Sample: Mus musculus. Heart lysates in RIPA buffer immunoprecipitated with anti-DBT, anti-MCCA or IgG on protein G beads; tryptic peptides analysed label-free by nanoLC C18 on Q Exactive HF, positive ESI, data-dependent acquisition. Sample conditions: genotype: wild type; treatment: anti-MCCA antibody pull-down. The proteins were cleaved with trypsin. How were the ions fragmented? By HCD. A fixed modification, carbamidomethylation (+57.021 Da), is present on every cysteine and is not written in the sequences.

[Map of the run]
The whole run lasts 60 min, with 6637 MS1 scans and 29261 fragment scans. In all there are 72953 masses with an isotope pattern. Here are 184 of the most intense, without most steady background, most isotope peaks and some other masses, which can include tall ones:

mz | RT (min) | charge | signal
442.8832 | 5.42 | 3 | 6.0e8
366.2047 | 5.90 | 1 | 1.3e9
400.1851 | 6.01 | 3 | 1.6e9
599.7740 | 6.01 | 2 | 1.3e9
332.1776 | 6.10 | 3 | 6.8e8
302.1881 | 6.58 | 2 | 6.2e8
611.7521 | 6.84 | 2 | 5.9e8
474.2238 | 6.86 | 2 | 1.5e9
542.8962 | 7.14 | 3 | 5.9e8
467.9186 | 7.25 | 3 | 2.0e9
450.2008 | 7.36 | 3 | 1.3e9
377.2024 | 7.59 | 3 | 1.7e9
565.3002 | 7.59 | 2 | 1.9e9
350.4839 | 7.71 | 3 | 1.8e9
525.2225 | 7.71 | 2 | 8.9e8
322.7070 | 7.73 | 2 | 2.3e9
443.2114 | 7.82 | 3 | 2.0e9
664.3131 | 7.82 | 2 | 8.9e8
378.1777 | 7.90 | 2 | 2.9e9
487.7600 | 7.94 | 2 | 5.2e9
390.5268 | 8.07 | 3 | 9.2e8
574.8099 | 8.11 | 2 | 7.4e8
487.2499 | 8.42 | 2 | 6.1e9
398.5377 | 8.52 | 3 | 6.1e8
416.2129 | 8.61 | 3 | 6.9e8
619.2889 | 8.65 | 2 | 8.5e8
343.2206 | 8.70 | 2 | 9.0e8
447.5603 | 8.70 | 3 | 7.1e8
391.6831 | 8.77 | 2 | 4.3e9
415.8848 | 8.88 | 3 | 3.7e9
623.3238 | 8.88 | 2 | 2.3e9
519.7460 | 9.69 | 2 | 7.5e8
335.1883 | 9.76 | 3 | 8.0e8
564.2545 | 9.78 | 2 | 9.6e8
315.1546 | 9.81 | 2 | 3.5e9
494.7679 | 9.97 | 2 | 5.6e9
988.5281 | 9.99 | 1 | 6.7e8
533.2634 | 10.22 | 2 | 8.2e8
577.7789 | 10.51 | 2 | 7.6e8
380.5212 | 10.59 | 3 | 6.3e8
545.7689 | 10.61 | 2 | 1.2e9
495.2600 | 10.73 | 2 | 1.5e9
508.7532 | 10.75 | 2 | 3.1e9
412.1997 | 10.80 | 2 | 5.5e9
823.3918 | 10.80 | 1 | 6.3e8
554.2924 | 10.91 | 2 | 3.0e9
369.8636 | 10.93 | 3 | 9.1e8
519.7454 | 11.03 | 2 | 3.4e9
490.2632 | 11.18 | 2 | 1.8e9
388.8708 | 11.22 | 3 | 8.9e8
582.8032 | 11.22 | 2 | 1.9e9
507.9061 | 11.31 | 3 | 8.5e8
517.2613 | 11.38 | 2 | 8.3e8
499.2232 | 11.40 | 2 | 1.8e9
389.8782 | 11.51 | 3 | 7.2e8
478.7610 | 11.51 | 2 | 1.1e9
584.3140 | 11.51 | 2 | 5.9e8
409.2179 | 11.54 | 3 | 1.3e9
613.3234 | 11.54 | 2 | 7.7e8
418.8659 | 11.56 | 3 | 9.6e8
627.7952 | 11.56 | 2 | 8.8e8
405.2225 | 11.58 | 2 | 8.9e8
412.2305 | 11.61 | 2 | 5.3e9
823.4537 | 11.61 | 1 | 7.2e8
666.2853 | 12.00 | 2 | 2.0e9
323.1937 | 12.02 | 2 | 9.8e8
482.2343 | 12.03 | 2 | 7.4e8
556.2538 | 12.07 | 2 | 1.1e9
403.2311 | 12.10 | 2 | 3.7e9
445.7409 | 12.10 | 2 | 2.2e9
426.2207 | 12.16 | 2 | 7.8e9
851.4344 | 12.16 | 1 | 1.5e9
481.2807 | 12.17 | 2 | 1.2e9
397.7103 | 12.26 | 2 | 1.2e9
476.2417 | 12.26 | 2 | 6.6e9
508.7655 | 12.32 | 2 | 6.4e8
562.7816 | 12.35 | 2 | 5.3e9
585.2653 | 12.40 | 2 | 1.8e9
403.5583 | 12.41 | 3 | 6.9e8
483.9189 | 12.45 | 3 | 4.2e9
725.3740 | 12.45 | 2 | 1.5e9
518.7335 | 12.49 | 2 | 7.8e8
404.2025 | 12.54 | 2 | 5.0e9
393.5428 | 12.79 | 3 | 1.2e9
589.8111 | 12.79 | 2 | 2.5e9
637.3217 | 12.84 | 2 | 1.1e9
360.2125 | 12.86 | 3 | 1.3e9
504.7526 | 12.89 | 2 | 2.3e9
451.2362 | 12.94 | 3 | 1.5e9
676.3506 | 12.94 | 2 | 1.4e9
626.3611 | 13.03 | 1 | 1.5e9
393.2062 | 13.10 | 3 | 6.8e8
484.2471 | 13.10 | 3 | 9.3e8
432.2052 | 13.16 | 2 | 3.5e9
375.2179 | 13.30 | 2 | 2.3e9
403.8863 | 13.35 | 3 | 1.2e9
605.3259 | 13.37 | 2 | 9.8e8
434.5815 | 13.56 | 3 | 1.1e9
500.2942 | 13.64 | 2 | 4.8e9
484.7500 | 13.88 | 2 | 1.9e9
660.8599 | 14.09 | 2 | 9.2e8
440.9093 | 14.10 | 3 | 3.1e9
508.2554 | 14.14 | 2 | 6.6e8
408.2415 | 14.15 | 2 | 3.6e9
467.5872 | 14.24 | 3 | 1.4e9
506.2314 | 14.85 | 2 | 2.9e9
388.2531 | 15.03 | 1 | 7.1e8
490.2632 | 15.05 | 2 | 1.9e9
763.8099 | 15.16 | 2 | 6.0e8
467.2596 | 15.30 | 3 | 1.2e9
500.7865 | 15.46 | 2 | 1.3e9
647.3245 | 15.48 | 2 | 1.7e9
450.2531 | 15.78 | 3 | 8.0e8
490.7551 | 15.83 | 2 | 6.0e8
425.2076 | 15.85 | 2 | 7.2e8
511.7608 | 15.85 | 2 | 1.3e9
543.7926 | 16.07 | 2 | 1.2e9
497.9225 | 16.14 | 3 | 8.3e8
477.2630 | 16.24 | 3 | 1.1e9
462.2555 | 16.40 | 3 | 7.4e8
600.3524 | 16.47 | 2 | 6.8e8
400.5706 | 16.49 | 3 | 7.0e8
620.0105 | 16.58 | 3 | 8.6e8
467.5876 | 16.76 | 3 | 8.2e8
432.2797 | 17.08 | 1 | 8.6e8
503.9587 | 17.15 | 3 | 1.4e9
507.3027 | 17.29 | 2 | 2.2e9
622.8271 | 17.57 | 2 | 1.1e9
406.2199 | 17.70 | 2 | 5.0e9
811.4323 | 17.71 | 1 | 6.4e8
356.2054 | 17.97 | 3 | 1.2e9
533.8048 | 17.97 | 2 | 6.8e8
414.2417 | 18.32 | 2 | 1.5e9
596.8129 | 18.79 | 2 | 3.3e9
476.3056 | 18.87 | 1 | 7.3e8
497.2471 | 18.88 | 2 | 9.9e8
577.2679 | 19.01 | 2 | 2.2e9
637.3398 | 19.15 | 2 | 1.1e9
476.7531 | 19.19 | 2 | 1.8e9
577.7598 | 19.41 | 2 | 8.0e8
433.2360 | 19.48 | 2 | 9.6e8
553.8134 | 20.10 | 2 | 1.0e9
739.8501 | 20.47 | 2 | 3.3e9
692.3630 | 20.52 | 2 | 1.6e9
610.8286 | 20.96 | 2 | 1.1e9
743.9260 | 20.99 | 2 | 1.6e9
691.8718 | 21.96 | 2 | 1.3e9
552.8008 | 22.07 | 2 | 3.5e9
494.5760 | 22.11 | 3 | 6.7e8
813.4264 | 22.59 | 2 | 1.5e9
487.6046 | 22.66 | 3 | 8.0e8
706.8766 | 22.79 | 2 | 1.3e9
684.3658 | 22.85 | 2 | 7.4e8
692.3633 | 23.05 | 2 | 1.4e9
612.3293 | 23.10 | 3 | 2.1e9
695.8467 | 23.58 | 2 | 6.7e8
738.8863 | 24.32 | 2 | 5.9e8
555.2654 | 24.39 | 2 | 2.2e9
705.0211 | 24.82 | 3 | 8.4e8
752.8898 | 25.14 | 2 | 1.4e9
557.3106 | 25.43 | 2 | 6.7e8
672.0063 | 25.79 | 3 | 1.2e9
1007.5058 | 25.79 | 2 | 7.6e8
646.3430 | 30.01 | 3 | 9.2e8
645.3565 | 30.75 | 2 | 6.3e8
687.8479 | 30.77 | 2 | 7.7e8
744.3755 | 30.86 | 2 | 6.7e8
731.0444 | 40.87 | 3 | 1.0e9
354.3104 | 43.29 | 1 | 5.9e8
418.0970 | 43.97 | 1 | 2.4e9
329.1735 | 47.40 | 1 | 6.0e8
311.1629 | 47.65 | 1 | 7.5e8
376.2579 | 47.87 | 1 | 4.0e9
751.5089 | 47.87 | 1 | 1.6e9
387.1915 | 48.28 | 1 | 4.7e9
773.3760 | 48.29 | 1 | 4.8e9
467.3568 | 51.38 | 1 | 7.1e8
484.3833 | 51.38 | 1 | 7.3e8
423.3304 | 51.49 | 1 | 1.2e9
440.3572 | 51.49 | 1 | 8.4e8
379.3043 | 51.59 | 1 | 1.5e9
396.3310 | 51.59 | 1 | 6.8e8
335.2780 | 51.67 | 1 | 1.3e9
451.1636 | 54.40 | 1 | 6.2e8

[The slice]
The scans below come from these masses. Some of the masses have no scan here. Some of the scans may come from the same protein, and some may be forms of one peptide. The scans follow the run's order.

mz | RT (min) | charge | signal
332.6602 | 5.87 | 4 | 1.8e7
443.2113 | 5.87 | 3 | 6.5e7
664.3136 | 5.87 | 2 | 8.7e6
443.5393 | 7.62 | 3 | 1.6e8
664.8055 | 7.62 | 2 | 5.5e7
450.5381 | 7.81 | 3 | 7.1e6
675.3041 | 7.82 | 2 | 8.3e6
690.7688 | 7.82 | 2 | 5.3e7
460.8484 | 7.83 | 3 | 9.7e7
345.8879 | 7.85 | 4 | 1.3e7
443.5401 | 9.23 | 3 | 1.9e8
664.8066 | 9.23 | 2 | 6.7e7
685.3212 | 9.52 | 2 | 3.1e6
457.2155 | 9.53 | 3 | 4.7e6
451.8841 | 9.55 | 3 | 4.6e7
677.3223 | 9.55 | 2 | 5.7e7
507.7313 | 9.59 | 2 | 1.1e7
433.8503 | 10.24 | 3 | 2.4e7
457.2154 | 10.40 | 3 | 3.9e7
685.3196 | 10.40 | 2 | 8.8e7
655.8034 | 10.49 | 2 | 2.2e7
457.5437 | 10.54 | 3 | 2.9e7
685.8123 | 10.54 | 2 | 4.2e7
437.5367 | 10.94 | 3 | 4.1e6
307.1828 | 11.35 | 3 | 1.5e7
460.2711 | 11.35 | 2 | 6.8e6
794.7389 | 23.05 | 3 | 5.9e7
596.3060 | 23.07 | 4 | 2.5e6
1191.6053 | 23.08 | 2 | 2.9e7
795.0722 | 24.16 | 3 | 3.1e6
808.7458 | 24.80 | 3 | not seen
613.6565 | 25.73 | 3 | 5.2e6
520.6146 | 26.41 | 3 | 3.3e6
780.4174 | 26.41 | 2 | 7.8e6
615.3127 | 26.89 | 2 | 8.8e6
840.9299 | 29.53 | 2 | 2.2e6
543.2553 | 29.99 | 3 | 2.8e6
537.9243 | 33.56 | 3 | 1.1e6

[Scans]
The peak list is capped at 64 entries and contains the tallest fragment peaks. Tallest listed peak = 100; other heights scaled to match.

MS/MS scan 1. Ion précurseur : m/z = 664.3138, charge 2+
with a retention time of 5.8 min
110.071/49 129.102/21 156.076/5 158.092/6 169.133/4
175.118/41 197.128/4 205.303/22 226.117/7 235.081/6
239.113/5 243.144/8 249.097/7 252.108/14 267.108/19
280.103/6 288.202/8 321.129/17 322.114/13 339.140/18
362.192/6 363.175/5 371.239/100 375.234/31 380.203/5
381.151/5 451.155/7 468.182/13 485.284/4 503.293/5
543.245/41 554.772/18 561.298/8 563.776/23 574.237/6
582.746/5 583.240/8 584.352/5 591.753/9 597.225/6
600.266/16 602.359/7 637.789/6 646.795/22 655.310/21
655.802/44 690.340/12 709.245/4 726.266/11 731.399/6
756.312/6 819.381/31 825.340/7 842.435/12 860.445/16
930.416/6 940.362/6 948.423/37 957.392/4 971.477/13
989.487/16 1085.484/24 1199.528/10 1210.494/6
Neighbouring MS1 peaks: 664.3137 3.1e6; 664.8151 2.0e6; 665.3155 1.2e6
Best hit: SNHEEEVNTLR
Confidence in the match: confident, 99%
Annotated peaks: 371.239 = y3-H2O, 110.071 = imm. H, 655.802 = precursor-NH3^2, 175.118 = y1, 563.776 = y9^2, 655.310 = precursor-H2O^2, 267.108 = int. HE, 554.772 = y9-H2O^2, 339.140 = b3, 321.129 = b3-H2O, 989.487 = y8, 860.445 = y7, 252.108 = int. NH, 322.114 = b3-NH3, 971.477 = y8-H2O, 468.182 = b4, 842.435 = y7-H2O, 726.266 = b6, 288.202 = y2, 602.359 = y5, 825.340 = b7, 451.155 = b4-NH3, 249.097 = int. HE-H2O, 597.225 = b5, 158.092 = y1-NH3, 731.399 = y6, 503.293 = y4, 239.113 = int. HE-CO, 381.151 = int. NHE, 584.352 = y5-H2O, 485.284 = y4-H2O, 709.245 = b6-NH3

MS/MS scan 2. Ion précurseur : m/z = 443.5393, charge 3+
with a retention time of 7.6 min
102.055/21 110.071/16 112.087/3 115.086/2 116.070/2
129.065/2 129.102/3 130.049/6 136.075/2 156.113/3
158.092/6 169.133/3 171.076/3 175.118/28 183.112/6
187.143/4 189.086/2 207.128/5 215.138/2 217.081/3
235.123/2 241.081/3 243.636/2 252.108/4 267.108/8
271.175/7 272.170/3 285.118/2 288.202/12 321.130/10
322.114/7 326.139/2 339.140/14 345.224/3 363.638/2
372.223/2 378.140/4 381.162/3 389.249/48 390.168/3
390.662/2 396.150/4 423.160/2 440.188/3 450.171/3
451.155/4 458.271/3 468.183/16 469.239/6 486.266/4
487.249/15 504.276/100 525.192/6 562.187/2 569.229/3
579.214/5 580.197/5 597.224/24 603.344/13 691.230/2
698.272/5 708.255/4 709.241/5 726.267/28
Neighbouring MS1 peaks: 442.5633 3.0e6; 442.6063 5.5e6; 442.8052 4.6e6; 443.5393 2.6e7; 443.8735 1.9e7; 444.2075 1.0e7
Relative to scan 1, the neutral mass is about 0.98 Da heavier. The peaks in common include scan 1's b3, b4, b5, b6, y1 and y2. Shifted by that mass: scan 1's y4 to 504.276, y5 to 603.344.
Best hit: SNHEEEVN(deam)TLR
Confidence in the match: confident, 99%
Annotated peaks: 504.276 = y4, 389.249 = y3, 175.118 = y1, 726.267 = b6, 597.224 = b5, 102.055 = imm. E, 110.071 = imm. H, 468.183 = b4, 487.249 = y4-NH3, 339.140 = b3, 603.344 = y5, 288.202 = y2, 321.130 = b3-H2O, 267.108 = int. HE, 271.175 = y2-NH3, 322.114 = b3-NH3, 158.092 = y1-NH3, 525.192 = int. HEEE, 709.241 = b6-NH3, 580.197 = b5-NH3, 579.214 = b5-H2O, 698.272 = a6, 708.255 = b6-H2O, 451.155 = b4-NH3, 486.266 = y4-H2O, 396.150 = int. HEE, 378.140 = int. HEE-H2O, 252.108 = int. NH, 187.143 = int. TL-CO, 450.171 = b4-H2O, 112.087 = imm. R-NH3, 440.188 = a4, 217.081 = int. N(deam)T, 569.229 = a5, 189.086 = int. N(deam)T-CO, 215.138 = int. TL, 243.636 = y4-H2O^2, 372.223 = y3-NH3, 363.638 = b6^2

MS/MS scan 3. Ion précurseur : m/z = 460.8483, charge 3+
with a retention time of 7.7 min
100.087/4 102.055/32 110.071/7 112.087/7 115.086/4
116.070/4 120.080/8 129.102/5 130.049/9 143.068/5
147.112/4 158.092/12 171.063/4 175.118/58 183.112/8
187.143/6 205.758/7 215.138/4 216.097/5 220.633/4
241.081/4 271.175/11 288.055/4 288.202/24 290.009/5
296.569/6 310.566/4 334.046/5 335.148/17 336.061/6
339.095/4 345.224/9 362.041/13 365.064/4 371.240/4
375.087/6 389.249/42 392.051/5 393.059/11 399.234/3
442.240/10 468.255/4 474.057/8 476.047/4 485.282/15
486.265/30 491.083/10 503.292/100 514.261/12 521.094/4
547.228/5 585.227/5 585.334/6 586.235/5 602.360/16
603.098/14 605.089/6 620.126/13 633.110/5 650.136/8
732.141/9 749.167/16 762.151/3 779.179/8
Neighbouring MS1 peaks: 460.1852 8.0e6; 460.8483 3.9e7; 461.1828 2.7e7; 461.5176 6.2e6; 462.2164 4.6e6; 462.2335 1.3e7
Relative to scan 1, this peptide measures about 52.91 Da heavier. Shared peaks include scan 1's y1, y2, y4 and y5. Shifted by that mass: that scan's b4 to 521.094, b5 to 650.136, b6 to 779.179.
Best hit: SNHEEEVNTLR, carrying an iron(III) ion in place of three protons (+52.911 Da) at an undetermined site
Confidence in the match: fairly confident, 90%
Annotated peaks: 503.292 = y4, 175.118 = y1, 389.249 = y3, 102.055 = imm. E, 486.265 = y4-NH3, 288.202 = y2, 602.360 = y5, 485.282 = y4-H2O, 158.092 = y1-NH3, 271.175 = y2-NH3, 650.136 = b5, 779.179 = b6, 110.071 = imm. H, 112.087 = imm. R-NH3, 187.143 = int. TL-CO, 585.334 = y5-NH3, 216.097 = int. NT, 633.110 = b5-NH3, 371.240 = y3-H2O, 521.094 = b4, 215.138 = int. TL, 762.151 = b6-NH3

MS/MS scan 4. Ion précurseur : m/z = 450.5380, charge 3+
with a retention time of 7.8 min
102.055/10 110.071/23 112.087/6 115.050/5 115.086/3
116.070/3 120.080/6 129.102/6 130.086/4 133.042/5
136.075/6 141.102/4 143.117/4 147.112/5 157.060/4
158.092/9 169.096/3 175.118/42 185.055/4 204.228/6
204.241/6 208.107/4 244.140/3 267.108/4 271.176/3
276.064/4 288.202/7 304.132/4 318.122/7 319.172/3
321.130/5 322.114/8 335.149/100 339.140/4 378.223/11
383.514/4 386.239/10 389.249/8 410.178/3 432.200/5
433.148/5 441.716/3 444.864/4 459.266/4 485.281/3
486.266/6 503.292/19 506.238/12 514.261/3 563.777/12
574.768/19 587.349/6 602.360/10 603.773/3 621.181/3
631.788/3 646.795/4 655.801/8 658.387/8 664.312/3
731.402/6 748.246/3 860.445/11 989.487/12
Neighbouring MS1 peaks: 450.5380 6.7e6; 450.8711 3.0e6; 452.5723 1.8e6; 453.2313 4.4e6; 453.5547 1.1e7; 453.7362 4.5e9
Compared with scan 1, this peptide measures about 21.98 Da heavier. Shared peaks include that scan's b3, y1, y2, y4 and y5. Shifted by that mass, divided by the ion's charge: that scan's b6 to 748.246, y9^2 to 574.768.
Best hit: SNHEEEVNTLR + a sodium ion in place of a proton (+21.982 Da) (site open)
Confidence in the match: fairly confident, 90%
Annotated peaks: 175.118 = y1, 110.071 = imm. H, 503.292 = y4, 574.768 = y9^2, 506.238 = y8^2, 102.055 = imm. E, 602.360 = y5, 158.092 = y1-NH3, 389.249 = y3, 322.114 = b3-NH3, 288.202 = y2, 486.266 = y4-NH3, 112.087 = imm. R-NH3, 321.130 = b3-H2O, 185.055 = b2-NH3, 383.514 = y9^3, 444.864 = precursor-NH3^3, 339.140 = b3, 441.716 = y7^2, 485.281 = y4-H2O, 631.788 = y10^2, 748.246 = b6, 271.176 = y2-NH3

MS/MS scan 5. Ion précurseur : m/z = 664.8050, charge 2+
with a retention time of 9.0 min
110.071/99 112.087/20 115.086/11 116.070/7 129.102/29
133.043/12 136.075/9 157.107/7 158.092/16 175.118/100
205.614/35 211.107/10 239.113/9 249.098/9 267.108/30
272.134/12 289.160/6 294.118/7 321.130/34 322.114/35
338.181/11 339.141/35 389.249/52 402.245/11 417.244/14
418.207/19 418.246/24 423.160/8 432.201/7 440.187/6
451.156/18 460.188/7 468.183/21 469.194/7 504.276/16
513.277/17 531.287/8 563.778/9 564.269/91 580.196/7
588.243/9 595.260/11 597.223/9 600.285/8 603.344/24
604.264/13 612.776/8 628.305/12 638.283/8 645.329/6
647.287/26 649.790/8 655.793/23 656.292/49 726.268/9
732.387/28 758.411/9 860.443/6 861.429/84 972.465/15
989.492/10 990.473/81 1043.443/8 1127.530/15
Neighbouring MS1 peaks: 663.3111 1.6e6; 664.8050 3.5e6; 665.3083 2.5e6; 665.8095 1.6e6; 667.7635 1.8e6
Same neutral mass as scan 2, at another charge. Shared peaks include scan 2's b3, b4, b5, b6, y1, y3, y4 and y5.
Best hit: SNHEEEVN(deam)TLR
Confidence in the match: confident, 99%
Annotated peaks: 175.118 = y1, 110.071 = imm. H, 564.269 = y9^2, 861.429 = y7, 990.473 = y8, 389.249 = y3, 656.292 = precursor-NH3^2, 339.141 = b3, 322.114 = b3-NH3, 321.130 = b3-H2O, 267.108 = int. HE, 732.387 = y6, 603.344 = y5, 468.183 = b4, 112.087 = imm. R-NH3, 451.156 = b4-NH3, 158.092 = y1-NH3, 504.276 = y4, 1127.530 = y9, 972.465 = y8-H2O, 239.113 = int. HE-CO, 249.098 = int. HE-H2O, 597.223 = b5, 726.268 = b6, 612.776 = y10-NH3^2, 157.107 = y1-H2O, 580.196 = b5-NH3, 440.187 = a4

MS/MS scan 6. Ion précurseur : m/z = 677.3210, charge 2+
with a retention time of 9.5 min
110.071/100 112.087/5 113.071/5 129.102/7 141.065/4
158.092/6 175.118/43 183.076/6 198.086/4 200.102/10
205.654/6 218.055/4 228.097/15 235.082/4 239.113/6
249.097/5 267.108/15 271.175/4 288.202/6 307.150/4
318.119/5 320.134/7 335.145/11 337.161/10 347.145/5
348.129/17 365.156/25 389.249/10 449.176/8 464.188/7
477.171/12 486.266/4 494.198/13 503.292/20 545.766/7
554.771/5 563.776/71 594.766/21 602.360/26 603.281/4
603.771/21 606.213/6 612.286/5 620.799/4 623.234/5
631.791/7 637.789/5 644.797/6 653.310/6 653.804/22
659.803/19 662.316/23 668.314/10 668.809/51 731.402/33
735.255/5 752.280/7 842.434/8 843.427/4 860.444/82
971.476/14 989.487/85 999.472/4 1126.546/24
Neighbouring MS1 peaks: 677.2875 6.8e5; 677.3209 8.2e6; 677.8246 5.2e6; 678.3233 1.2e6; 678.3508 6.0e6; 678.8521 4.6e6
Compared with scan 1, the neutral mass is about 26.01 Da heavier. Recurring here: scan 1's y1, y2, y4, y5, y6, y7, y8 and y9^2. Moved by the same mass: scan 1's b3 to 365.156, b4 to 494.198, b5 to 623.234, b6 to 752.280.
Best hit: (+26)-SNHEEEVNTLR
Confidence in the match: fairly confident, 90%
Annotated peaks: 110.071 = imm. H, 989.487 = y8, 860.444 = y7, 563.776 = y9^2, 668.809 = precursor-NH3^2, 175.118 = y1, 731.402 = y6, 602.360 = y5, 365.156 = b3, 1126.546 = y9, 503.292 = y4, 348.129 = b3-NH3, 267.108 = int. HE, 228.097 = b2, 971.476 = y8-H2O, 494.198 = b4, 477.171 = b4-NH3, 200.102 = a2, 337.161 = a3, 389.249 = y3, 668.314 = precursor-H2O^2, 842.434 = y7-H2O, 752.280 = b6, 288.202 = y2, 606.213 = b5-NH3, 158.092 = y1-NH3, 239.113 = int. HE-CO, 735.255 = b6-NH3, 623.234 = b5, 347.145 = b3-H2O, 554.771 = y9-H2O^2, 112.087 = imm. R-NH3, 249.097 = int. HE-H2O, 612.286 = y10-NH3^2, 486.266 = y4-NH3, 271.175 = y2-NH3, 620.799 = y10^2

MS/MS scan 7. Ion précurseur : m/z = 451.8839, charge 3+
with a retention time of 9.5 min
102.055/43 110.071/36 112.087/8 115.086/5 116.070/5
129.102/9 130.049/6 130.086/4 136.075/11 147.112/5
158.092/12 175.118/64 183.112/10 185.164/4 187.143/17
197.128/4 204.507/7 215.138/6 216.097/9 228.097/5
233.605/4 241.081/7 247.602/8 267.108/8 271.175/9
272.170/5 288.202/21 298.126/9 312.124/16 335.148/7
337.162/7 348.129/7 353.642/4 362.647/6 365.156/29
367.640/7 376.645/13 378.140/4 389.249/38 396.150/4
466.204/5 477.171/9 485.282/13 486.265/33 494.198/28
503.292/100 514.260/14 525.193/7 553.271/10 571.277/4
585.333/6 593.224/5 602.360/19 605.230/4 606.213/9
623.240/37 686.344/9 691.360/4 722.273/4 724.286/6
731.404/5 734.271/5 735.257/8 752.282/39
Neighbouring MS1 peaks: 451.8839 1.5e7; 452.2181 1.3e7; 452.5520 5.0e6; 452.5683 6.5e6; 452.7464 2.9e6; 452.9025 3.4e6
Same neutral mass as scan 6, in a different charge state and at about the same time. Recurring here: that scan's b5, b6, y1, y2, y3, y4, y5 and y6.
Best hit: (+26)-SNHEEEVNTLR
Confidence in the match: fairly confident, 90%
Annotated peaks: 503.292 = y4, 175.118 = y1, 102.055 = imm. E, 752.282 = b6, 389.249 = y3, 623.240 = b5, 110.071 = imm. H, 486.265 = y4-NH3, 365.156 = b3, 494.198 = b4, 288.202 = y2, 602.360 = y5, 187.143 = int. TL-CO, 312.124 = b5^2, 485.282 = y4-H2O, 376.645 = b6^2, 158.092 = y1-NH3, 216.097 = int. NT, 606.213 = b5-NH3, 477.171 = b4-NH3, 271.175 = y2-NH3, 735.257 = b6-NH3, 112.087 = imm. R-NH3, 267.108 = int. HE, 247.602 = b4^2, 525.193 = int. HEEE, 348.129 = b3-NH3, 367.640 = b6-H2O^2, 337.162 = a3, 585.333 = y5-NH3, 215.138 = int. TL, 724.286 = a6, 734.271 = b6-H2O, 731.404 = y6, 466.204 = a4, 228.097 = b2, 396.150 = int. HEE, 197.128 = int. TL-H2O, 378.140 = int. HEE-H2O, 605.230 = b5-H2O

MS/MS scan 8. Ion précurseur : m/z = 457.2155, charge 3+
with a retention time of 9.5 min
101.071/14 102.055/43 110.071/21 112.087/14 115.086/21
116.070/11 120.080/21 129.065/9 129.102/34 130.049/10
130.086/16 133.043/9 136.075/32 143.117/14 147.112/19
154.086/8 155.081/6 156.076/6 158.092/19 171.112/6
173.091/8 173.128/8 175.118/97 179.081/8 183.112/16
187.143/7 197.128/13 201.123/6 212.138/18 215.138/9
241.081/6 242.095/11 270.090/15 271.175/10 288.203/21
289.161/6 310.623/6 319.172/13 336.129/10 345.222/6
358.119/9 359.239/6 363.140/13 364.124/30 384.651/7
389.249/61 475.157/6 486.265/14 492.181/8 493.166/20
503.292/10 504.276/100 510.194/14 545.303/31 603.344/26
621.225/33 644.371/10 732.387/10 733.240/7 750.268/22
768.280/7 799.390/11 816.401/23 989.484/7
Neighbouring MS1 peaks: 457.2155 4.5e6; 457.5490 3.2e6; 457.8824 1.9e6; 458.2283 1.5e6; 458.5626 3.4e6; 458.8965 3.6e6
Relative to scan 1, the neutral mass is about 42.01 Da heavier. The peaks in common include that scan's y1, y2, y4 and y8. Moved by the same mass: that scan's b4 to 510.194, b6 to 768.280.
Best hit: (ac)-SNHEEEVNTLR
Confidence in the match: fairly confident, 90%
Annotated peaks: 175.118 = y1, 389.249 = y3, 102.055 = a1, 621.225 = b5-H2O, 364.124 = b3-NH3, 750.268 = b6-H2O, 288.203 = y2, 110.071 = imm. H, 493.166 = b4-NH3, 158.092 = y1-NH3, 510.194 = b4, 112.087 = imm. R-NH3, 486.265 = y4-NH3, 363.140 = b3-H2O, 197.128 = int. TL-H2O, 503.292 = y4, 130.049 = b1, 271.175 = y2-NH3, 215.138 = int. TL, 492.181 = b4-H2O, 989.484 = y8, 768.280 = b6, 187.143 = int. TL-CO

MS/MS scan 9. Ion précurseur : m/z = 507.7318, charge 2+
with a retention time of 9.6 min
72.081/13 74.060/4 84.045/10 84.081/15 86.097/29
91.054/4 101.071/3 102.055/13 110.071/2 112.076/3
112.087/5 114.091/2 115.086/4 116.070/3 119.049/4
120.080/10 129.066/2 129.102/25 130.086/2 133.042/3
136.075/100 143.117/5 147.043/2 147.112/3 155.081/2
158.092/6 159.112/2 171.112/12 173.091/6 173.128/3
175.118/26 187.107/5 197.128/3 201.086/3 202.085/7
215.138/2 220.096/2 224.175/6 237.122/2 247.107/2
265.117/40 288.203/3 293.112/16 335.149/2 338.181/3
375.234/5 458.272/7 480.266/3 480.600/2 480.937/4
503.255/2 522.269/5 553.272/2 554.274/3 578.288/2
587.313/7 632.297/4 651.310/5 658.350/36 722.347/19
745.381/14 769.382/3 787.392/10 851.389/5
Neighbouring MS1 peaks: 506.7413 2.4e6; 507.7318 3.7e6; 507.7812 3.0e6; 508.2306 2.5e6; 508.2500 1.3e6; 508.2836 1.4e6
Best hit: YEAELAM(diox)R
Confidence in the match: fairly confident, 85%
Alternatives: something else (doubtful, 15%)
Annotated peaks: 136.075 = imm. Y, 265.117 = a2, 86.097 = imm. L/I, 175.118 = y1, 722.347 = y6, 293.112 = b2, 102.055 = imm. E, 84.045 = imm. E-H2O, 158.092 = y1-NH3, 173.091 = int. EA-CO, 112.087 = imm. R-NH3, 851.389 = y7, 522.269 = y4, 651.310 = y5, 201.086 = int. EA

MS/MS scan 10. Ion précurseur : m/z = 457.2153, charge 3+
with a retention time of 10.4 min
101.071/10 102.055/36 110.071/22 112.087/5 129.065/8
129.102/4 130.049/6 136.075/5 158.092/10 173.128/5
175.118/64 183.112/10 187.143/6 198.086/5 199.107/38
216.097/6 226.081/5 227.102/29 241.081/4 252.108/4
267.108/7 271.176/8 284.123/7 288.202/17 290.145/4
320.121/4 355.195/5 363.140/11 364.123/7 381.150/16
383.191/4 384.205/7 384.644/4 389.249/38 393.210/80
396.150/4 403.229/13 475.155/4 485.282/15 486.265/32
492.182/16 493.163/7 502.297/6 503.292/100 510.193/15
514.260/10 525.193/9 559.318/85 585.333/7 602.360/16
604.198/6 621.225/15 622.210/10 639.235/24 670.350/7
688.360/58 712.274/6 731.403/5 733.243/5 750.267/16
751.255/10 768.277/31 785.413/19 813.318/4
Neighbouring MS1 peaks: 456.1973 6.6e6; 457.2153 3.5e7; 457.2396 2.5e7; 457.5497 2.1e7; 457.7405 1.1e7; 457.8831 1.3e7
Same precursor as scan 8. Shared peaks include scan 8's b1, b4, b6, y1, y2, y3 and y4.
Best hit: (ac)-SNHEEEVNTLR
Confidence in the match: fairly confident, 90%
Annotated peaks: 503.292 = y4, 175.118 = y1, 389.249 = y3, 102.055 = a1, 486.265 = y4-NH3, 768.277 = b6, 639.235 = b5, 110.071 = imm. H, 288.202 = y2, 602.360 = y5, 492.182 = b4-H2O, 381.150 = b3, 750.267 = b6-H2O, 621.225 = b5-H2O, 510.193 = b4, 485.282 = y4-H2O, 363.140 = b3-H2O, 158.092 = y1-NH3, 622.210 = b5-NH3, 751.255 = b6-NH3, 525.193 = int. HEEE, 271.176 = y2-NH3, 267.108 = int. HE, 364.123 = b3-NH3, 493.163 = b4-NH3, 585.333 = y5-NH3, 216.097 = a2, 130.049 = b1, 112.087 = imm. R-NH3, 226.081 = b2-H2O, 731.403 = y6, 396.150 = int. HEE, 252.108 = int. NH, 384.644 = b6^2, 320.121 = b5^2

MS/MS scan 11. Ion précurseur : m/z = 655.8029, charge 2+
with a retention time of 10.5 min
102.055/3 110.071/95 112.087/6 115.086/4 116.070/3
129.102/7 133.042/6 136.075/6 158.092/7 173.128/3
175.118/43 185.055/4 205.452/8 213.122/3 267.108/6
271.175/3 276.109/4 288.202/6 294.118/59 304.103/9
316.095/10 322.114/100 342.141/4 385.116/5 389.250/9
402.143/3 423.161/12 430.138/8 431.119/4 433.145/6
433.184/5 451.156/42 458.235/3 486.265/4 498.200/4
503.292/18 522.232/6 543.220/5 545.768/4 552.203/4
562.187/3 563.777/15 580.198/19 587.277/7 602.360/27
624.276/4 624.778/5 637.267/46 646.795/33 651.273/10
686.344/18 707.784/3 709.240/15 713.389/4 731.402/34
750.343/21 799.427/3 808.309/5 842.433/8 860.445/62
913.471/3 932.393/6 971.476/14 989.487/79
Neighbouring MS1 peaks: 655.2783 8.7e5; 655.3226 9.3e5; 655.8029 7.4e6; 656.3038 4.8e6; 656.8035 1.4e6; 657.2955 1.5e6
Relative to scan 1, this peptide measures about 17.02 Da lighter. Recurring here: scan 1's y1, y2, y4, y5, y6, y7, y8 and y9^2. Shifted by that mass: that scan's b3 to 322.114, b4 to 451.156, b5 to 580.198, b6 to 709.240, b7 to 808.309.
Best hit: SN(-nh3)HEEEVNTLR
Confidence in the match: leaning, 75%
Alternatives: something else (doubtful, 25%)
Annotated peaks: 322.114 = b3, 110.071 = imm. H, 989.487 = y8, 860.445 = y7, 294.118 = a3, 175.118 = y1, 451.156 = b4, 731.402 = y6, 646.795 = precursor-H2O^2, 602.360 = y5, 580.198 = b5, 503.292 = y4, 709.240 = b6, 563.777 = y9^2, 971.476 = y8-H2O, 423.161 = a4, 304.103 = b3-H2O, 389.250 = y3, 842.433 = y7-H2O, 158.092 = y1-NH3, 433.145 = b4-H2O, 288.202 = y2, 112.087 = imm. R-NH3, 267.108 = int. HE, 808.309 = b7, 185.055 = b2, 713.389 = y6-H2O, 552.203 = a5, 486.265 = y4-NH3, 271.175 = y2-NH3, 102.055 = imm. E, 562.187 = b5-H2O

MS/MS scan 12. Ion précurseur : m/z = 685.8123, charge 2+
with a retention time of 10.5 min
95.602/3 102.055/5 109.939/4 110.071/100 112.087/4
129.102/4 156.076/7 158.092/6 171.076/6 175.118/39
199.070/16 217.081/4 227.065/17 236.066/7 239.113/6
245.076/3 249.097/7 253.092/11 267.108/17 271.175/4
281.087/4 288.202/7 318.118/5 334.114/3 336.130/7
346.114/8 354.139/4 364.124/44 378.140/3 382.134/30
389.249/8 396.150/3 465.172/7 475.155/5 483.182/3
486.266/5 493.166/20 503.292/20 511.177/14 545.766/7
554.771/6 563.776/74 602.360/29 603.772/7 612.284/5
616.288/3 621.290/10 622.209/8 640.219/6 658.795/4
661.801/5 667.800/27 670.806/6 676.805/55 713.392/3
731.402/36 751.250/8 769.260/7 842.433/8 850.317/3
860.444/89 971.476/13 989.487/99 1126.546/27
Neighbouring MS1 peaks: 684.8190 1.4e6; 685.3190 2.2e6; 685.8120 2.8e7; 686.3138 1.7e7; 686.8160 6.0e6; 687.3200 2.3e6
Against scan 1, the neutral mass is about 43.00 Da heavier. Recurring here: that scan's y1, y2, y4, y5, y6, y7, y8 and y9^2.
Best hit: (carb)-SNHEEEVNTLR
Confidence in the match: fairly confident, 90%
Annotated peaks: 110.071 = imm. H, 989.487 = y8, 860.444 = y7, 563.776 = y9^2, 676.805 = precursor-H2O^2, 175.118 = y1, 731.402 = y6, 602.360 = y5, 1126.546 = y9, 503.292 = y4, 267.108 = int. HE, 971.476 = y8-H2O, 842.433 = y7-H2O, 389.249 = y3, 288.202 = y2, 249.097 = int. HE-H2O, 239.113 = int. HE-CO, 158.092 = y1-NH3, 554.771 = y9-H2O^2, 612.284 = y10-NH3^2, 102.055 = imm. E, 486.266 = y4-NH3, 271.175 = y2-NH3, 112.087 = imm. R-NH3, 396.150 = int. HEE, 483.182 = b8-NH3^2, 378.140 = int. HEE-H2O, 713.392 = y6-H2O

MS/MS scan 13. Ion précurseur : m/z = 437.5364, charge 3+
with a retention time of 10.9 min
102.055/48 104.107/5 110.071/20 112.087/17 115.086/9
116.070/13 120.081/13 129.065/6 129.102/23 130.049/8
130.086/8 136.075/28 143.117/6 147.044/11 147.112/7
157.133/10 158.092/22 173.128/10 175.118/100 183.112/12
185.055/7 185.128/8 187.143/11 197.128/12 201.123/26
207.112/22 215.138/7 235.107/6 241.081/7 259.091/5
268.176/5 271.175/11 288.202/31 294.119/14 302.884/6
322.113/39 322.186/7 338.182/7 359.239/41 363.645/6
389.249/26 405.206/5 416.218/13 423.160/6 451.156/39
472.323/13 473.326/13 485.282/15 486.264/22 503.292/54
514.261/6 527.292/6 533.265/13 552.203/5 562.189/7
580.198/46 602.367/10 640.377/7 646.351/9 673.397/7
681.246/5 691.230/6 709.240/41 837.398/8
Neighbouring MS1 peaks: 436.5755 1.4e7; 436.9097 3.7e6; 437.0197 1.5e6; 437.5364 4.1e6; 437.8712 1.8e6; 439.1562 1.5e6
Against scan 1, this peptide measures about 17.03 Da lighter. The peaks in common include that scan's y1, y2 and y4. Shifted by that mass: scan 1's b3 to 322.113, b4 to 451.156, b5 to 580.198, b6 to 709.240.
Best hit: SN(-nh3)HEEEVNTLR
Confidence in the match: leaning, 70%
Alternatives: something else (doubtful, 30%)
Annotated peaks: 175.118 = y1, 503.292 = y4, 102.055 = imm. E, 580.198 = b5, 709.240 = b6, 451.156 = b4, 322.113 = b3, 288.202 = y2, 389.249 = y3, 486.264 = y4-NH3, 158.092 = y1-NH3, 110.071 = imm. H, 112.087 = imm. R-NH3, 485.282 = y4-H2O, 294.119 = a3, 197.128 = int. TL-H2O, 187.143 = int. TL-CO, 271.175 = y2-NH3, 562.189 = b5-H2O, 241.081 = int. EE-H2O, 185.055 = b2, 215.138 = int. TL, 691.230 = b6-H2O, 423.160 = a4, 681.246 = a6, 259.091 = int. EE, 552.203 = a5

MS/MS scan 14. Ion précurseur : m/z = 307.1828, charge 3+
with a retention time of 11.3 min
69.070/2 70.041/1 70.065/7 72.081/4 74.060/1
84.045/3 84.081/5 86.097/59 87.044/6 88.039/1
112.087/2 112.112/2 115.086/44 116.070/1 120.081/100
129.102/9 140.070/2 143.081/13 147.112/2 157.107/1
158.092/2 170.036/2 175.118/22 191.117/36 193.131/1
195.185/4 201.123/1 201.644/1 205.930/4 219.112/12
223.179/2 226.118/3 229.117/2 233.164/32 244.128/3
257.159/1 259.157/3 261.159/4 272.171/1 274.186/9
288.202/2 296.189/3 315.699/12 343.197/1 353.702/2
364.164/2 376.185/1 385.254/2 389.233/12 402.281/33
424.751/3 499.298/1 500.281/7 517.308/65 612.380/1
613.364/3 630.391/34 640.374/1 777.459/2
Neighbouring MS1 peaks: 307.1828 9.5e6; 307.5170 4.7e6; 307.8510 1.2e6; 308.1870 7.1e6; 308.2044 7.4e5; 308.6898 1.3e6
Best hit: AAFIDKVR
Confidence in the match: confident, 99%
Annotated peaks: 120.081 = imm. F, 517.308 = y4, 86.097 = imm. L/I, 115.086 = a2, 191.117 = int. AF-CO, 630.391 = y5, 402.281 = y3, 233.164 = int. FI-CO, 175.118 = y1, 143.081 = b2, 219.112 = int. AF, 315.699 = y5^2, 389.233 = y6^2, 274.186 = y2, 500.281 = y4-NH3, 84.081 = imm. K-NH3, 72.081 = imm. V, 261.159 = int. FI, 244.128 = int. DK, 259.157 = y4^2, 424.751 = y7^2, 613.364 = y5-NH3, 777.459 = y6, 385.254 = y3-NH3, 158.092 = y1-NH3, 112.087 = imm. R-NH3, 229.117 = int. ID, 257.159 = y2-NH3, 343.197 = int. DKV, 88.039 = imm. D, 193.131 = y3-NH3^2, 201.644 = y3^2, 201.123 = int. ID-CO, 376.185 = int. FID, 499.298 = y4-H2O, 612.380 = y5-H2O, 157.107 = y1-H2O

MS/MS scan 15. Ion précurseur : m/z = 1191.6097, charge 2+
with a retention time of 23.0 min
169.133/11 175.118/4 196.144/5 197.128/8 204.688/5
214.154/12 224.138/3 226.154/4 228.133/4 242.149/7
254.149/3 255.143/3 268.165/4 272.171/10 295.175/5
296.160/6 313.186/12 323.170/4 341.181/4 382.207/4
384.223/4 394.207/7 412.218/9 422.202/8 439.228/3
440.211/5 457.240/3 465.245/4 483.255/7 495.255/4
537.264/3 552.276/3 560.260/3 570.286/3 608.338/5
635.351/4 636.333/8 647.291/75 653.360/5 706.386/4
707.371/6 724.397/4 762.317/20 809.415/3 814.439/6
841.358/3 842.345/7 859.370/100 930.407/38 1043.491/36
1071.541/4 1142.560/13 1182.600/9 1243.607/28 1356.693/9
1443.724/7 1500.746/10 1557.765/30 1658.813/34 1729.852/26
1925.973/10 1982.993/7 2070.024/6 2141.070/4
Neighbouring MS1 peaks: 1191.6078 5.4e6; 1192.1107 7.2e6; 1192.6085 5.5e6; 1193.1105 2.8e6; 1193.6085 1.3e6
Best hit: QIASGPVATGGSITVLAPDSCQPR
Confidence in the match: confident, 99%
Annotated peaks: 859.370 = y7, 647.291 = y5, 930.407 = y8, 1043.491 = y9, 1658.813 = y16, 1557.765 = y15, 1243.607 = y11, 1729.852 = y17, 762.317 = y6, 1142.560 = y10, 214.154 = a2, 313.186 = b3, 169.133 = int. PV-CO, 1500.746 = y14, 272.171 = y2, 1925.973 = y19, 1182.600 = precursor-H2O^2, 1356.693 = y12, 636.333 = b7-NH3, 197.128 = int. PV, 1443.724 = y13, 1982.993 = b21, 483.255 = int. PVATGG, 842.345 = y7-NH3, 242.149 = b2, 296.160 = b3-NH3, 707.371 = b8-NH3, 2070.024 = y21, 295.175 = b3-H2O, 440.211 = b5-NH3, 653.360 = b7, 268.165 = int. PVA, 341.181 = int. SGPV, 2141.070 = y22, 635.351 = b7-H2O, 724.397 = b8, 175.118 = y1, 706.386 = b8-H2O, 382.207 = b4-H2O, 560.260 = y4, 537.264 = b6-NH3, 439.228 = b5-H2O, 841.358 = y7-H2O, 255.143 = y2-NH3, 224.138 = b2-H2O, 457.240 = b5, 254.149 = int. GPV

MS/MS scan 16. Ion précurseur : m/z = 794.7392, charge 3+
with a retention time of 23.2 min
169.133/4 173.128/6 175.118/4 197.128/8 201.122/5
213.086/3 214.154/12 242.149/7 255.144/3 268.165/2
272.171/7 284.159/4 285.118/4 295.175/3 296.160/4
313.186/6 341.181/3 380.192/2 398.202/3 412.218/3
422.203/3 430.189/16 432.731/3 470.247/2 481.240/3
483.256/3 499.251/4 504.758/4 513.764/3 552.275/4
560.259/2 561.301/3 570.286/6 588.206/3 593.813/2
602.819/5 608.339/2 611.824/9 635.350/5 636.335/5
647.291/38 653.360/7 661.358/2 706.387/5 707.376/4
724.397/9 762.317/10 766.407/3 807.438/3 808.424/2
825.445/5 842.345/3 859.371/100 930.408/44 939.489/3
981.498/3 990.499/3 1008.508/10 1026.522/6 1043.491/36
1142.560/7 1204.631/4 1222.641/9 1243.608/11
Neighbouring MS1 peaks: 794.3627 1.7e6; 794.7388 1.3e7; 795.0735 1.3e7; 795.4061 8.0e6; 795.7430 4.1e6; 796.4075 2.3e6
Same neutral mass as scan 15, at another charge and at about the same time. The peaks in common include that scan's y4, y5, y6, y7, y8, y9, y10 and y11.
Best hit: QIASGPVATGGSITVLAPDSCQPR
Confidence in the match: confident, 99%
Annotated peaks: 859.371 = y7, 930.408 = y8, 647.291 = y5, 1043.491 = y9, 430.189 = y7^2, 214.154 = a2, 1243.608 = y11, 762.317 = y6, 1008.508 = b12-H2O, 1222.641 = b14-H2O, 724.397 = b8, 197.128 = int. PV, 1142.560 = y10, 272.171 = y2, 653.360 = b7, 242.149 = b2, 313.186 = b3, 173.128 = int. SI-CO, 1026.522 = b12, 201.122 = int. SI, 706.387 = b8-H2O, 825.445 = b9, 635.350 = b7-H2O, 636.335 = b7-NH3, 296.160 = b3-NH3, 175.118 = y1, 169.133 = int. PV-CO, 707.376 = b8-NH3, 807.438 = b9-H2O, 483.256 = int. PVATGG, 842.345 = y7-NH3, 588.206 = int. PDSCQ, 341.181 = int. SGPV, 255.144 = y2-NH3, 939.489 = b11, 213.086 = int. PD, 295.175 = b3-H2O, 268.165 = int. PVA, 808.424 = b9-NH3, 560.259 = y4

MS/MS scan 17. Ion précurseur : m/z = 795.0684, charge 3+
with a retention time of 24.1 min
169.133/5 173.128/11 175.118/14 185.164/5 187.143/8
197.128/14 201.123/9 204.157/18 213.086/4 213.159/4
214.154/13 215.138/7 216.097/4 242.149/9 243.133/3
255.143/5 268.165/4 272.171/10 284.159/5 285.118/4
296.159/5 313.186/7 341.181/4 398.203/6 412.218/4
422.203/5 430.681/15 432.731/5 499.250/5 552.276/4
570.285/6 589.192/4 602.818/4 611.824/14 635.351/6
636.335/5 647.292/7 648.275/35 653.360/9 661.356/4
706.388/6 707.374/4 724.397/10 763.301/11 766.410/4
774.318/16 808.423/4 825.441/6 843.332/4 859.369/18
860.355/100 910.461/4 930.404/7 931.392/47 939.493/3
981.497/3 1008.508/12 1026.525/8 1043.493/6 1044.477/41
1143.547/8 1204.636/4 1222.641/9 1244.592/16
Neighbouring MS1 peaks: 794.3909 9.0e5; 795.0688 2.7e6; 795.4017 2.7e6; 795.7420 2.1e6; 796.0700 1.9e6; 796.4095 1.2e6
Compared with scan 15, the neutral mass is about 0.98 Da heavier. The peaks in common include that scan's b2, b3, b7, b8, y1 and y2. Shifted by that mass: scan 15's y5 to 648.275, y6 to 763.301, y7 to 860.355, y8 to 931.392, y9 to 1044.477.
Best hit: QIASGPVATGGSITVLAPDSCQ(deam)PR
Confidence in the match: fairly confident, 95%
Annotated peaks: 860.355 = y7, 931.392 = y8, 1044.477 = y9, 648.275 = y5, 1244.592 = y11, 430.681 = y7^2, 175.118 = y1, 197.128 = int. PV, 214.154 = a2, 1008.508 = b12-H2O, 763.301 = y6, 173.128 = int. SI-CO, 724.397 = b8, 272.171 = y2, 1222.641 = b14-H2O, 201.123 = int. SI, 653.360 = b7, 242.149 = b2, 1026.525 = b12, 1143.547 = y10, 187.143 = int. IT-CO, 215.138 = int. IT, 313.186 = b3, 706.388 = b8-H2O, 635.351 = b7-H2O, 825.441 = b9, 185.164 = int. VL-CO, 296.159 = b3-NH3, 255.143 = y2-NH3, 169.133 = int. PV-CO, 636.335 = b7-NH3, 341.181 = int. SGPV, 213.159 = int. VL, 707.374 = b8-NH3, 213.086 = int. PD, 589.192 = int. PDSCQ(deam), 268.165 = int. PVA, 216.097 = int. ASG, 808.423 = b9-NH3, 843.332 = y7-NH3, 939.493 = b11

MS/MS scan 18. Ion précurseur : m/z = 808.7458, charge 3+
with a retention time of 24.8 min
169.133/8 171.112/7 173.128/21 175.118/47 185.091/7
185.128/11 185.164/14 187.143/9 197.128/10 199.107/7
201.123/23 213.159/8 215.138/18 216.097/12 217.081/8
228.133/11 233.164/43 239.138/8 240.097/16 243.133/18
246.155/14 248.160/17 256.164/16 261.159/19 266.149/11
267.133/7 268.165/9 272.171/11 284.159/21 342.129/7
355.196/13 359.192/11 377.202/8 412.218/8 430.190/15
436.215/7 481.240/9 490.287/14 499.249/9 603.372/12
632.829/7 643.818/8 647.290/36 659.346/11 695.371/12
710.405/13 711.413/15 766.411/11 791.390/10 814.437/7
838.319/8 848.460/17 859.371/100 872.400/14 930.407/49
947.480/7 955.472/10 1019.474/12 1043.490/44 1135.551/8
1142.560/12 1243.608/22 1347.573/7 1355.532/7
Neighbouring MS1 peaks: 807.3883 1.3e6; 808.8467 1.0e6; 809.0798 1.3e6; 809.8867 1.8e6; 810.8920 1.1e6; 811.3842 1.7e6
Relative to scan 15, this peptide measures about 42.01 Da heavier. Shared peaks include that scan's y1, y2, y5, y7, y8, y9, y10 and y11. Shifted by that mass: that scan's b2 to 284.159, b3 to 355.196, b5 to 499.249, b7 to 695.371, b8 to 766.411.
Best hit: (ac)-QIASGPVATGGSITVLAPDSCQPR
Confidence in the match: fairly confident, 85%
Alternatives: something else (doubtful, 15%)
Annotated peaks: 859.371 = y7, 930.407 = y8, 175.118 = y1, 1043.490 = y9, 647.290 = y5, 201.123 = int. SI, 1243.608 = y11, 173.128 = int. SI-CO, 284.159 = b2, 215.138 = int. IT, 256.164 = a2, 430.190 = y7^2, 185.164 = int. VL-CO, 355.196 = b3, 216.097 = int. ASG, 695.371 = b7, 1142.560 = y10, 766.411 = b8, 266.149 = b2-H2O, 185.128 = int. IA, 272.171 = y2, 359.192 = int. GSIT, 197.128 = int. PV, 187.143 = int. IT-CO, 499.249 = b5, 268.165 = int. PVA, 481.240 = b5-H2O, 213.159 = int. VL, 169.133 = int. PV-CO, 171.112 = int. VA, 267.133 = b2-NH3

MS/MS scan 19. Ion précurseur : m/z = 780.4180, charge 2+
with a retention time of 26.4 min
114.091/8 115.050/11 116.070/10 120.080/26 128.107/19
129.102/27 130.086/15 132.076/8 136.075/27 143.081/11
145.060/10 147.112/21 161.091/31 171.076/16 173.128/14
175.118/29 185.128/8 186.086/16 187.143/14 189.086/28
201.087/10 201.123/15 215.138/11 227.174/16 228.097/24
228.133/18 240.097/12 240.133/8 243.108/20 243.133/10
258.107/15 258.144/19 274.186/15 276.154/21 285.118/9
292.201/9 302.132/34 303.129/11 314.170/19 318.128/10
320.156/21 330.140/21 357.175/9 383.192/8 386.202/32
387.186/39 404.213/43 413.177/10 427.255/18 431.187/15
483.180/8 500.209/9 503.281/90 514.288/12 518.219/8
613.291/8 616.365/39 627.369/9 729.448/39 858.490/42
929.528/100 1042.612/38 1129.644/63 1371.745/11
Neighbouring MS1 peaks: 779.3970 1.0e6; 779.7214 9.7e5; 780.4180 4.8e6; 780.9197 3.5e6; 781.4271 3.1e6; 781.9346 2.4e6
Best hit: TSGGQSLAELIVQEK
Confidence in the match: confident, 99%
From: Myosin-binding protein C, cardiac-type (Mybpc3, O70468)
Annotated peaks: 929.528 = y8, 503.281 = y4, 1129.644 = y10, 404.213 = y3, 858.490 = y7, 729.448 = y6, 616.365 = y5, 387.186 = y3-NH3, 1042.612 = y9, 386.202 = y3-H2O, 161.091 = a2, 189.086 = b2, 129.102 = y1-H2O, 228.097 = b3-H2O, 276.154 = y2, 330.140 = int. SGGQ, 147.112 = y1, 243.108 = int. GGQ, 258.144 = y2-H2O, 314.170 = int. LAE, 228.133 = int. VQ, 427.255 = int. LAEL, 171.076 = b2-H2O, 186.086 = int. GQ, 227.174 = int. LI, 201.123 = int. SL, 130.086 = y1-NH3, 258.107 = int. QE, 431.187 = b5, 173.128 = int. SL-CO, 240.097 = int. QE-H2O, 115.050 = int. GG, 303.129 = b4, 215.138 = int. EL-CO, 1371.745 = y13, 243.133 = int. EL, 413.177 = b5-H2O, 201.087 = int. AE, 145.060 = int. SG, 285.118 = b4-H2O, 500.209 = b6-H2O, 357.175 = int. VQE, 613.291 = b7-H2O, 518.219 = b6, 185.128 = int. LA

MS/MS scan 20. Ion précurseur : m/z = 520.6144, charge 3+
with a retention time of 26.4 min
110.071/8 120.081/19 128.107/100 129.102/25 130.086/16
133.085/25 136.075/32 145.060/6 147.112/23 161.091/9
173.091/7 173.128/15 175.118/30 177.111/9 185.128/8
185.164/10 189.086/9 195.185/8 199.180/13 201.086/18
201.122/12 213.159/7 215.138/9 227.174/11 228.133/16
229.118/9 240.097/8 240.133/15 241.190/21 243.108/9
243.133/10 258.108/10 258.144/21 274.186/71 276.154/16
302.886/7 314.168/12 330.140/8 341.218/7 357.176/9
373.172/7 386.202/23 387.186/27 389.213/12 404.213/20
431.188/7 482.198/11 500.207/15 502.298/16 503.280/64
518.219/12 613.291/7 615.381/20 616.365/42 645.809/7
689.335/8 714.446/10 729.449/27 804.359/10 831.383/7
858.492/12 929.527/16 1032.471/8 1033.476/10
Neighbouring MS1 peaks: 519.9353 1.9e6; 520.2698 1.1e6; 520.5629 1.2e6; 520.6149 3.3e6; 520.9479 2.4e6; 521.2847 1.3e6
The same neutral mass as scan 19, in a different charge state and at about the same time. The peaks in common include that scan's y1, y2, y3, y4, y5, y6, y7 and y8.
Best hit: TSGGQSLAELIVQEK
Confidence in the match: confident, 99%
From: Myosin-binding protein C, cardiac-type (Mybpc3, O70468)
Annotated peaks: 503.280 = y4, 616.365 = y5, 729.449 = y6, 387.186 = y3-NH3, 129.102 = y1-H2O, 386.202 = y3-H2O, 147.112 = y1, 258.144 = y2-H2O, 404.213 = y3, 929.527 = y8, 276.154 = y2, 130.086 = y1-NH3, 500.207 = b6-H2O, 858.492 = y7, 518.219 = b6, 314.168 = int. LAE, 189.086 = b2, 243.108 = int. GGQ, 161.091 = a2, 357.176 = int. VQE, 330.140 = int. SGGQ, 613.291 = b7-H2O, 431.188 = b5, 341.218 = int. IVQ, 831.383 = b9

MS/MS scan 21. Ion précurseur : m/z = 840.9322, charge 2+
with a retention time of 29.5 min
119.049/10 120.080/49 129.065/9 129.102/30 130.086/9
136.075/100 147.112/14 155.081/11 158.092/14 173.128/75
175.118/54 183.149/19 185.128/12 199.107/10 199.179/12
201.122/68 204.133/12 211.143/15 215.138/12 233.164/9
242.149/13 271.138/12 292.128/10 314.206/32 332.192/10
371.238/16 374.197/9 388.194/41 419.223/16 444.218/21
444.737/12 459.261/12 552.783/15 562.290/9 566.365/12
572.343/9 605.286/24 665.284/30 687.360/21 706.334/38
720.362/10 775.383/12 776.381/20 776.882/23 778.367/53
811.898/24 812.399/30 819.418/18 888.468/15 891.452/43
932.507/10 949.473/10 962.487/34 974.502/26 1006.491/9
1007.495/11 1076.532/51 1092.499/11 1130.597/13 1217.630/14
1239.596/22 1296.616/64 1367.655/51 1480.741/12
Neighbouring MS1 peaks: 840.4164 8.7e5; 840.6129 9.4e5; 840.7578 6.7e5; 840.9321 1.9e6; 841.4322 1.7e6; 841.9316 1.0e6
Best hit: SIIAGYNAILCCAVR
Confidence in the match: confident, 99%
From: Myosin-binding protein C, cardiac-type (Mybpc3, O70468)
Annotated peaks: 136.075 = imm. Y, 173.128 = a2, 201.122 = b2, 1296.616 = y11, 175.118 = y1, 778.367 = y6, 1367.655 = y12, 1076.532 = y9, 891.452 = y7, 962.487 = y8, 314.206 = b3, 665.284 = y5, 1239.596 = y10, 158.092 = y1-NH3, 242.149 = int. IAG, 185.128 = int. IA, 1480.741 = y13, 292.128 = int. AGY, 129.065 = int. AG

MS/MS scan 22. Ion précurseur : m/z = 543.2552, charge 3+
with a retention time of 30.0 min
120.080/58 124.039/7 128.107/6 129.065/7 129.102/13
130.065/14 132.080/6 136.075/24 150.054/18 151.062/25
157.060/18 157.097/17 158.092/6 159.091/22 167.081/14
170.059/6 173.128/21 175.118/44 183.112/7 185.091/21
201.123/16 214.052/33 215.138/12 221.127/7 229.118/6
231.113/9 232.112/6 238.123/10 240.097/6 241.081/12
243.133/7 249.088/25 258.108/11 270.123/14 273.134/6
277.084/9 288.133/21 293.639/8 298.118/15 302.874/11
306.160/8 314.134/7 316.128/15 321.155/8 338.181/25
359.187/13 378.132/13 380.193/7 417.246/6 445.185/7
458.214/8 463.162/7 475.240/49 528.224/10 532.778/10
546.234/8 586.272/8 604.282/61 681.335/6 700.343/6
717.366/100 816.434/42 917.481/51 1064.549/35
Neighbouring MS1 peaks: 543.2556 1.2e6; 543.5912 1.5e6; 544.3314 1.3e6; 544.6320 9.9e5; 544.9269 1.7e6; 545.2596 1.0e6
Best hit: TM(ox)EWFTVLEHYR
Confidence in the match: confident, 99%
From: Myosin-binding protein C, cardiac-type (Mybpc3, O70468)
Annotated peaks: 717.366 = y5, 604.282 = y4, 120.080 = imm. F, 917.481 = y7, 475.240 = y3, 175.118 = y1, 816.434 = y6, 1064.549 = y8, 249.088 = b2, 338.181 = y2, 136.075 = imm. Y, 159.091 = imm. W, 185.091 = b2-CH4SO, 288.133 = int. EW-CO, 173.128 = int. TV-CO, 201.123 = int. TV, 316.128 = int. EW, 298.118 = int. EW-H2O, 378.132 = b3, 359.187 = y5^2, 215.138 = int. LE-CO, 532.778 = y8^2, 238.123 = y3^2, 277.084 = int. M(ox)E, 586.272 = y4-H2O, 458.214 = y3-NH3, 321.155 = y2-NH3, 293.639 = y4-H2O^2, 314.134 = b3-CH4SO, 463.162 = int. M(ox)EW, 380.193 = int. LEH, 183.112 = int. TV-H2O, 243.133 = int. LE, 158.092 = y1-NH3, 700.343 = y5-NH3, 681.335 = y10-H2O^2

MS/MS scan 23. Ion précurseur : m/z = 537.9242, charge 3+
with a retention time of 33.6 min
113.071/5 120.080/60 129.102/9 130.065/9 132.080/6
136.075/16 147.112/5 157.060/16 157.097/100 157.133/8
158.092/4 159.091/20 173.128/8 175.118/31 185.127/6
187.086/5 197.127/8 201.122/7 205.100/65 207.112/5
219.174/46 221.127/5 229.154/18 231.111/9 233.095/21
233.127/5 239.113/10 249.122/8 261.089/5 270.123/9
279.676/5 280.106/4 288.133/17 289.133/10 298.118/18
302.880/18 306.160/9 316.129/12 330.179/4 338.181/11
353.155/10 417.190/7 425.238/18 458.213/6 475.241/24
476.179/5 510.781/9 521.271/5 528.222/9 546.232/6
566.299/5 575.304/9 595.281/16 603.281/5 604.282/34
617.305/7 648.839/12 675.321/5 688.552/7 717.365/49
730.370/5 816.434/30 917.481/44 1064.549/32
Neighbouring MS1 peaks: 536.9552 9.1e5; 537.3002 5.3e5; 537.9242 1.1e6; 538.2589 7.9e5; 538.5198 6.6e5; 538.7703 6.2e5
Relative to scan 22, this peptide measures about 15.99 Da lighter. Recurring here: that scan's y1, y2, y3, y4, y5, y6, y7 and y8. Moved by the same mass: that scan's b2 to 233.095.
Best hit: TMEWFTVLEHYR
Confidence in the match: confident, 99%
From: Myosin-binding protein C, cardiac-type (Mybpc3, O70468)
Annotated peaks: 205.100 = a2, 120.080 = imm. F, 717.365 = y5, 917.481 = y7, 604.282 = y4, 1064.549 = y8, 175.118 = y1, 816.434 = y6, 475.241 = y3, 233.095 = b2, 159.091 = imm. W, 298.118 = int. EW-H2O, 288.133 = int. EW-CO, 136.075 = imm. Y, 316.129 = int. EW, 338.181 = y2, 231.111 = int. FT-H2O, 249.122 = int. FT, 173.128 = int. TV-CO, 201.122 = int. TV, 617.305 = y9-NH3^2, 458.213 = y3-NH3, 261.089 = int. ME, 221.127 = int. FT-CO, 158.092 = y1-NH3

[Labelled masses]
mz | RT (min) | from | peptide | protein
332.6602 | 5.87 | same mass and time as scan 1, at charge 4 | SNHEEEVNTLR | -
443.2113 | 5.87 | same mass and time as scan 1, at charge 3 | SNHEEEVNTLR | -
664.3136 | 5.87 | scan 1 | SNHEEEVNTLR | -
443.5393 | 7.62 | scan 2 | SNHEEEVN(deam)TLR | -
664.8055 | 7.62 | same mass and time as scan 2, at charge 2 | SNHEEEVN(deam)TLR | -
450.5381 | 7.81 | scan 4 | SNHEEEVNTLR with a sodium ion in place of a proton (+21.982 Da); the site is not settled | -
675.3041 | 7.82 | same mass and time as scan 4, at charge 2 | SNHEEEVNTLR and a sodium ion in place of a proton (+21.982 Da), position not fixed by the fragments | -
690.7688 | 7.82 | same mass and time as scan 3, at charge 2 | SNHEEEVNTLR + an iron(III) ion in place of three protons (+52.911 Da) (site open) | -
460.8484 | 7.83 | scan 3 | SNHEEEVNTLR + an iron(III) ion in place of three protons (+52.911 Da) (site open) | -
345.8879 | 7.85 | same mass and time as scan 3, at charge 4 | SNHEEEVNTLR with an iron(III) ion in place of three protons (+52.911 Da) (unlocalised) | -
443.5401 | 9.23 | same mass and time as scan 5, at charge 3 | SNHEEEVN(deam)TLR | -
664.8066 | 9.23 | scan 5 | SNHEEEVN(deam)TLR | -
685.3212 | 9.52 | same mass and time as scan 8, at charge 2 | (ac)-SNHEEEVNTLR | -
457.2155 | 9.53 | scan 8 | (ac)-SNHEEEVNTLR | -
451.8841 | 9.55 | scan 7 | (+26)-SNHEEEVNTLR | -
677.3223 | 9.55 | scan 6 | (+26)-SNHEEEVNTLR | -
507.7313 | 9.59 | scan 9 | YEAELAM(diox)R | -
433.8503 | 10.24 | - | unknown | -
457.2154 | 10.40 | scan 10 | (ac)-SNHEEEVNTLR | -
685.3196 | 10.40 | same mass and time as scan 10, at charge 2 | (ac)-SNHEEEVNTLR | -
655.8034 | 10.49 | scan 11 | SN(-nh3)HEEEVNTLR (uncertain) | -
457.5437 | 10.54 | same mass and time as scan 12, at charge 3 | (carb)-SNHEEEVNTLR | -
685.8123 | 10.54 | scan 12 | (carb)-SNHEEEVNTLR | -
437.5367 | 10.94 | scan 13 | SN(-nh3)HEEEVNTLR (uncertain) | -
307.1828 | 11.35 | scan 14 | AAFIDKVR | -
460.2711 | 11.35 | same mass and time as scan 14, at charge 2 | AAFIDKVR | -
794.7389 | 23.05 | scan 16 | QIASGPVATGGSITVLAPDSCQPR | -
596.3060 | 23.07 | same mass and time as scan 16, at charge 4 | QIASGPVATGGSITVLAPDSCQPR | -
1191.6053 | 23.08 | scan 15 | QIASGPVATGGSITVLAPDSCQPR | -
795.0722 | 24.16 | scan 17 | QIASGPVATGGSITVLAPDSCQ(deam)PR | -
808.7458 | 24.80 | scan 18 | (ac)-QIASGPVATGGSITVLAPDSCQPR | -
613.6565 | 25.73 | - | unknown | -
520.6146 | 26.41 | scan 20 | TSGGQSLAELIVQEK | Mybpc3
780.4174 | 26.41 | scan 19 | TSGGQSLAELIVQEK | Mybpc3
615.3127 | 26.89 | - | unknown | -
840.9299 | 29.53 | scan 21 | SIIAGYNAILCCAVR | Mybpc3
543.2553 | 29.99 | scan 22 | TM(ox)EWFTVLEHYR | Mybpc3
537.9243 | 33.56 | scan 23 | TMEWFTVLEHYR | Mybpc3

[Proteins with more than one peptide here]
- Scans 19, 20, 21, 22 and 23: 3 peptides of Myosin-binding protein C, cardiac-type (Mybpc3, O70468). These scans cover residues 525-539, 1105-1116 and 1187-1201 of its 1270 residues.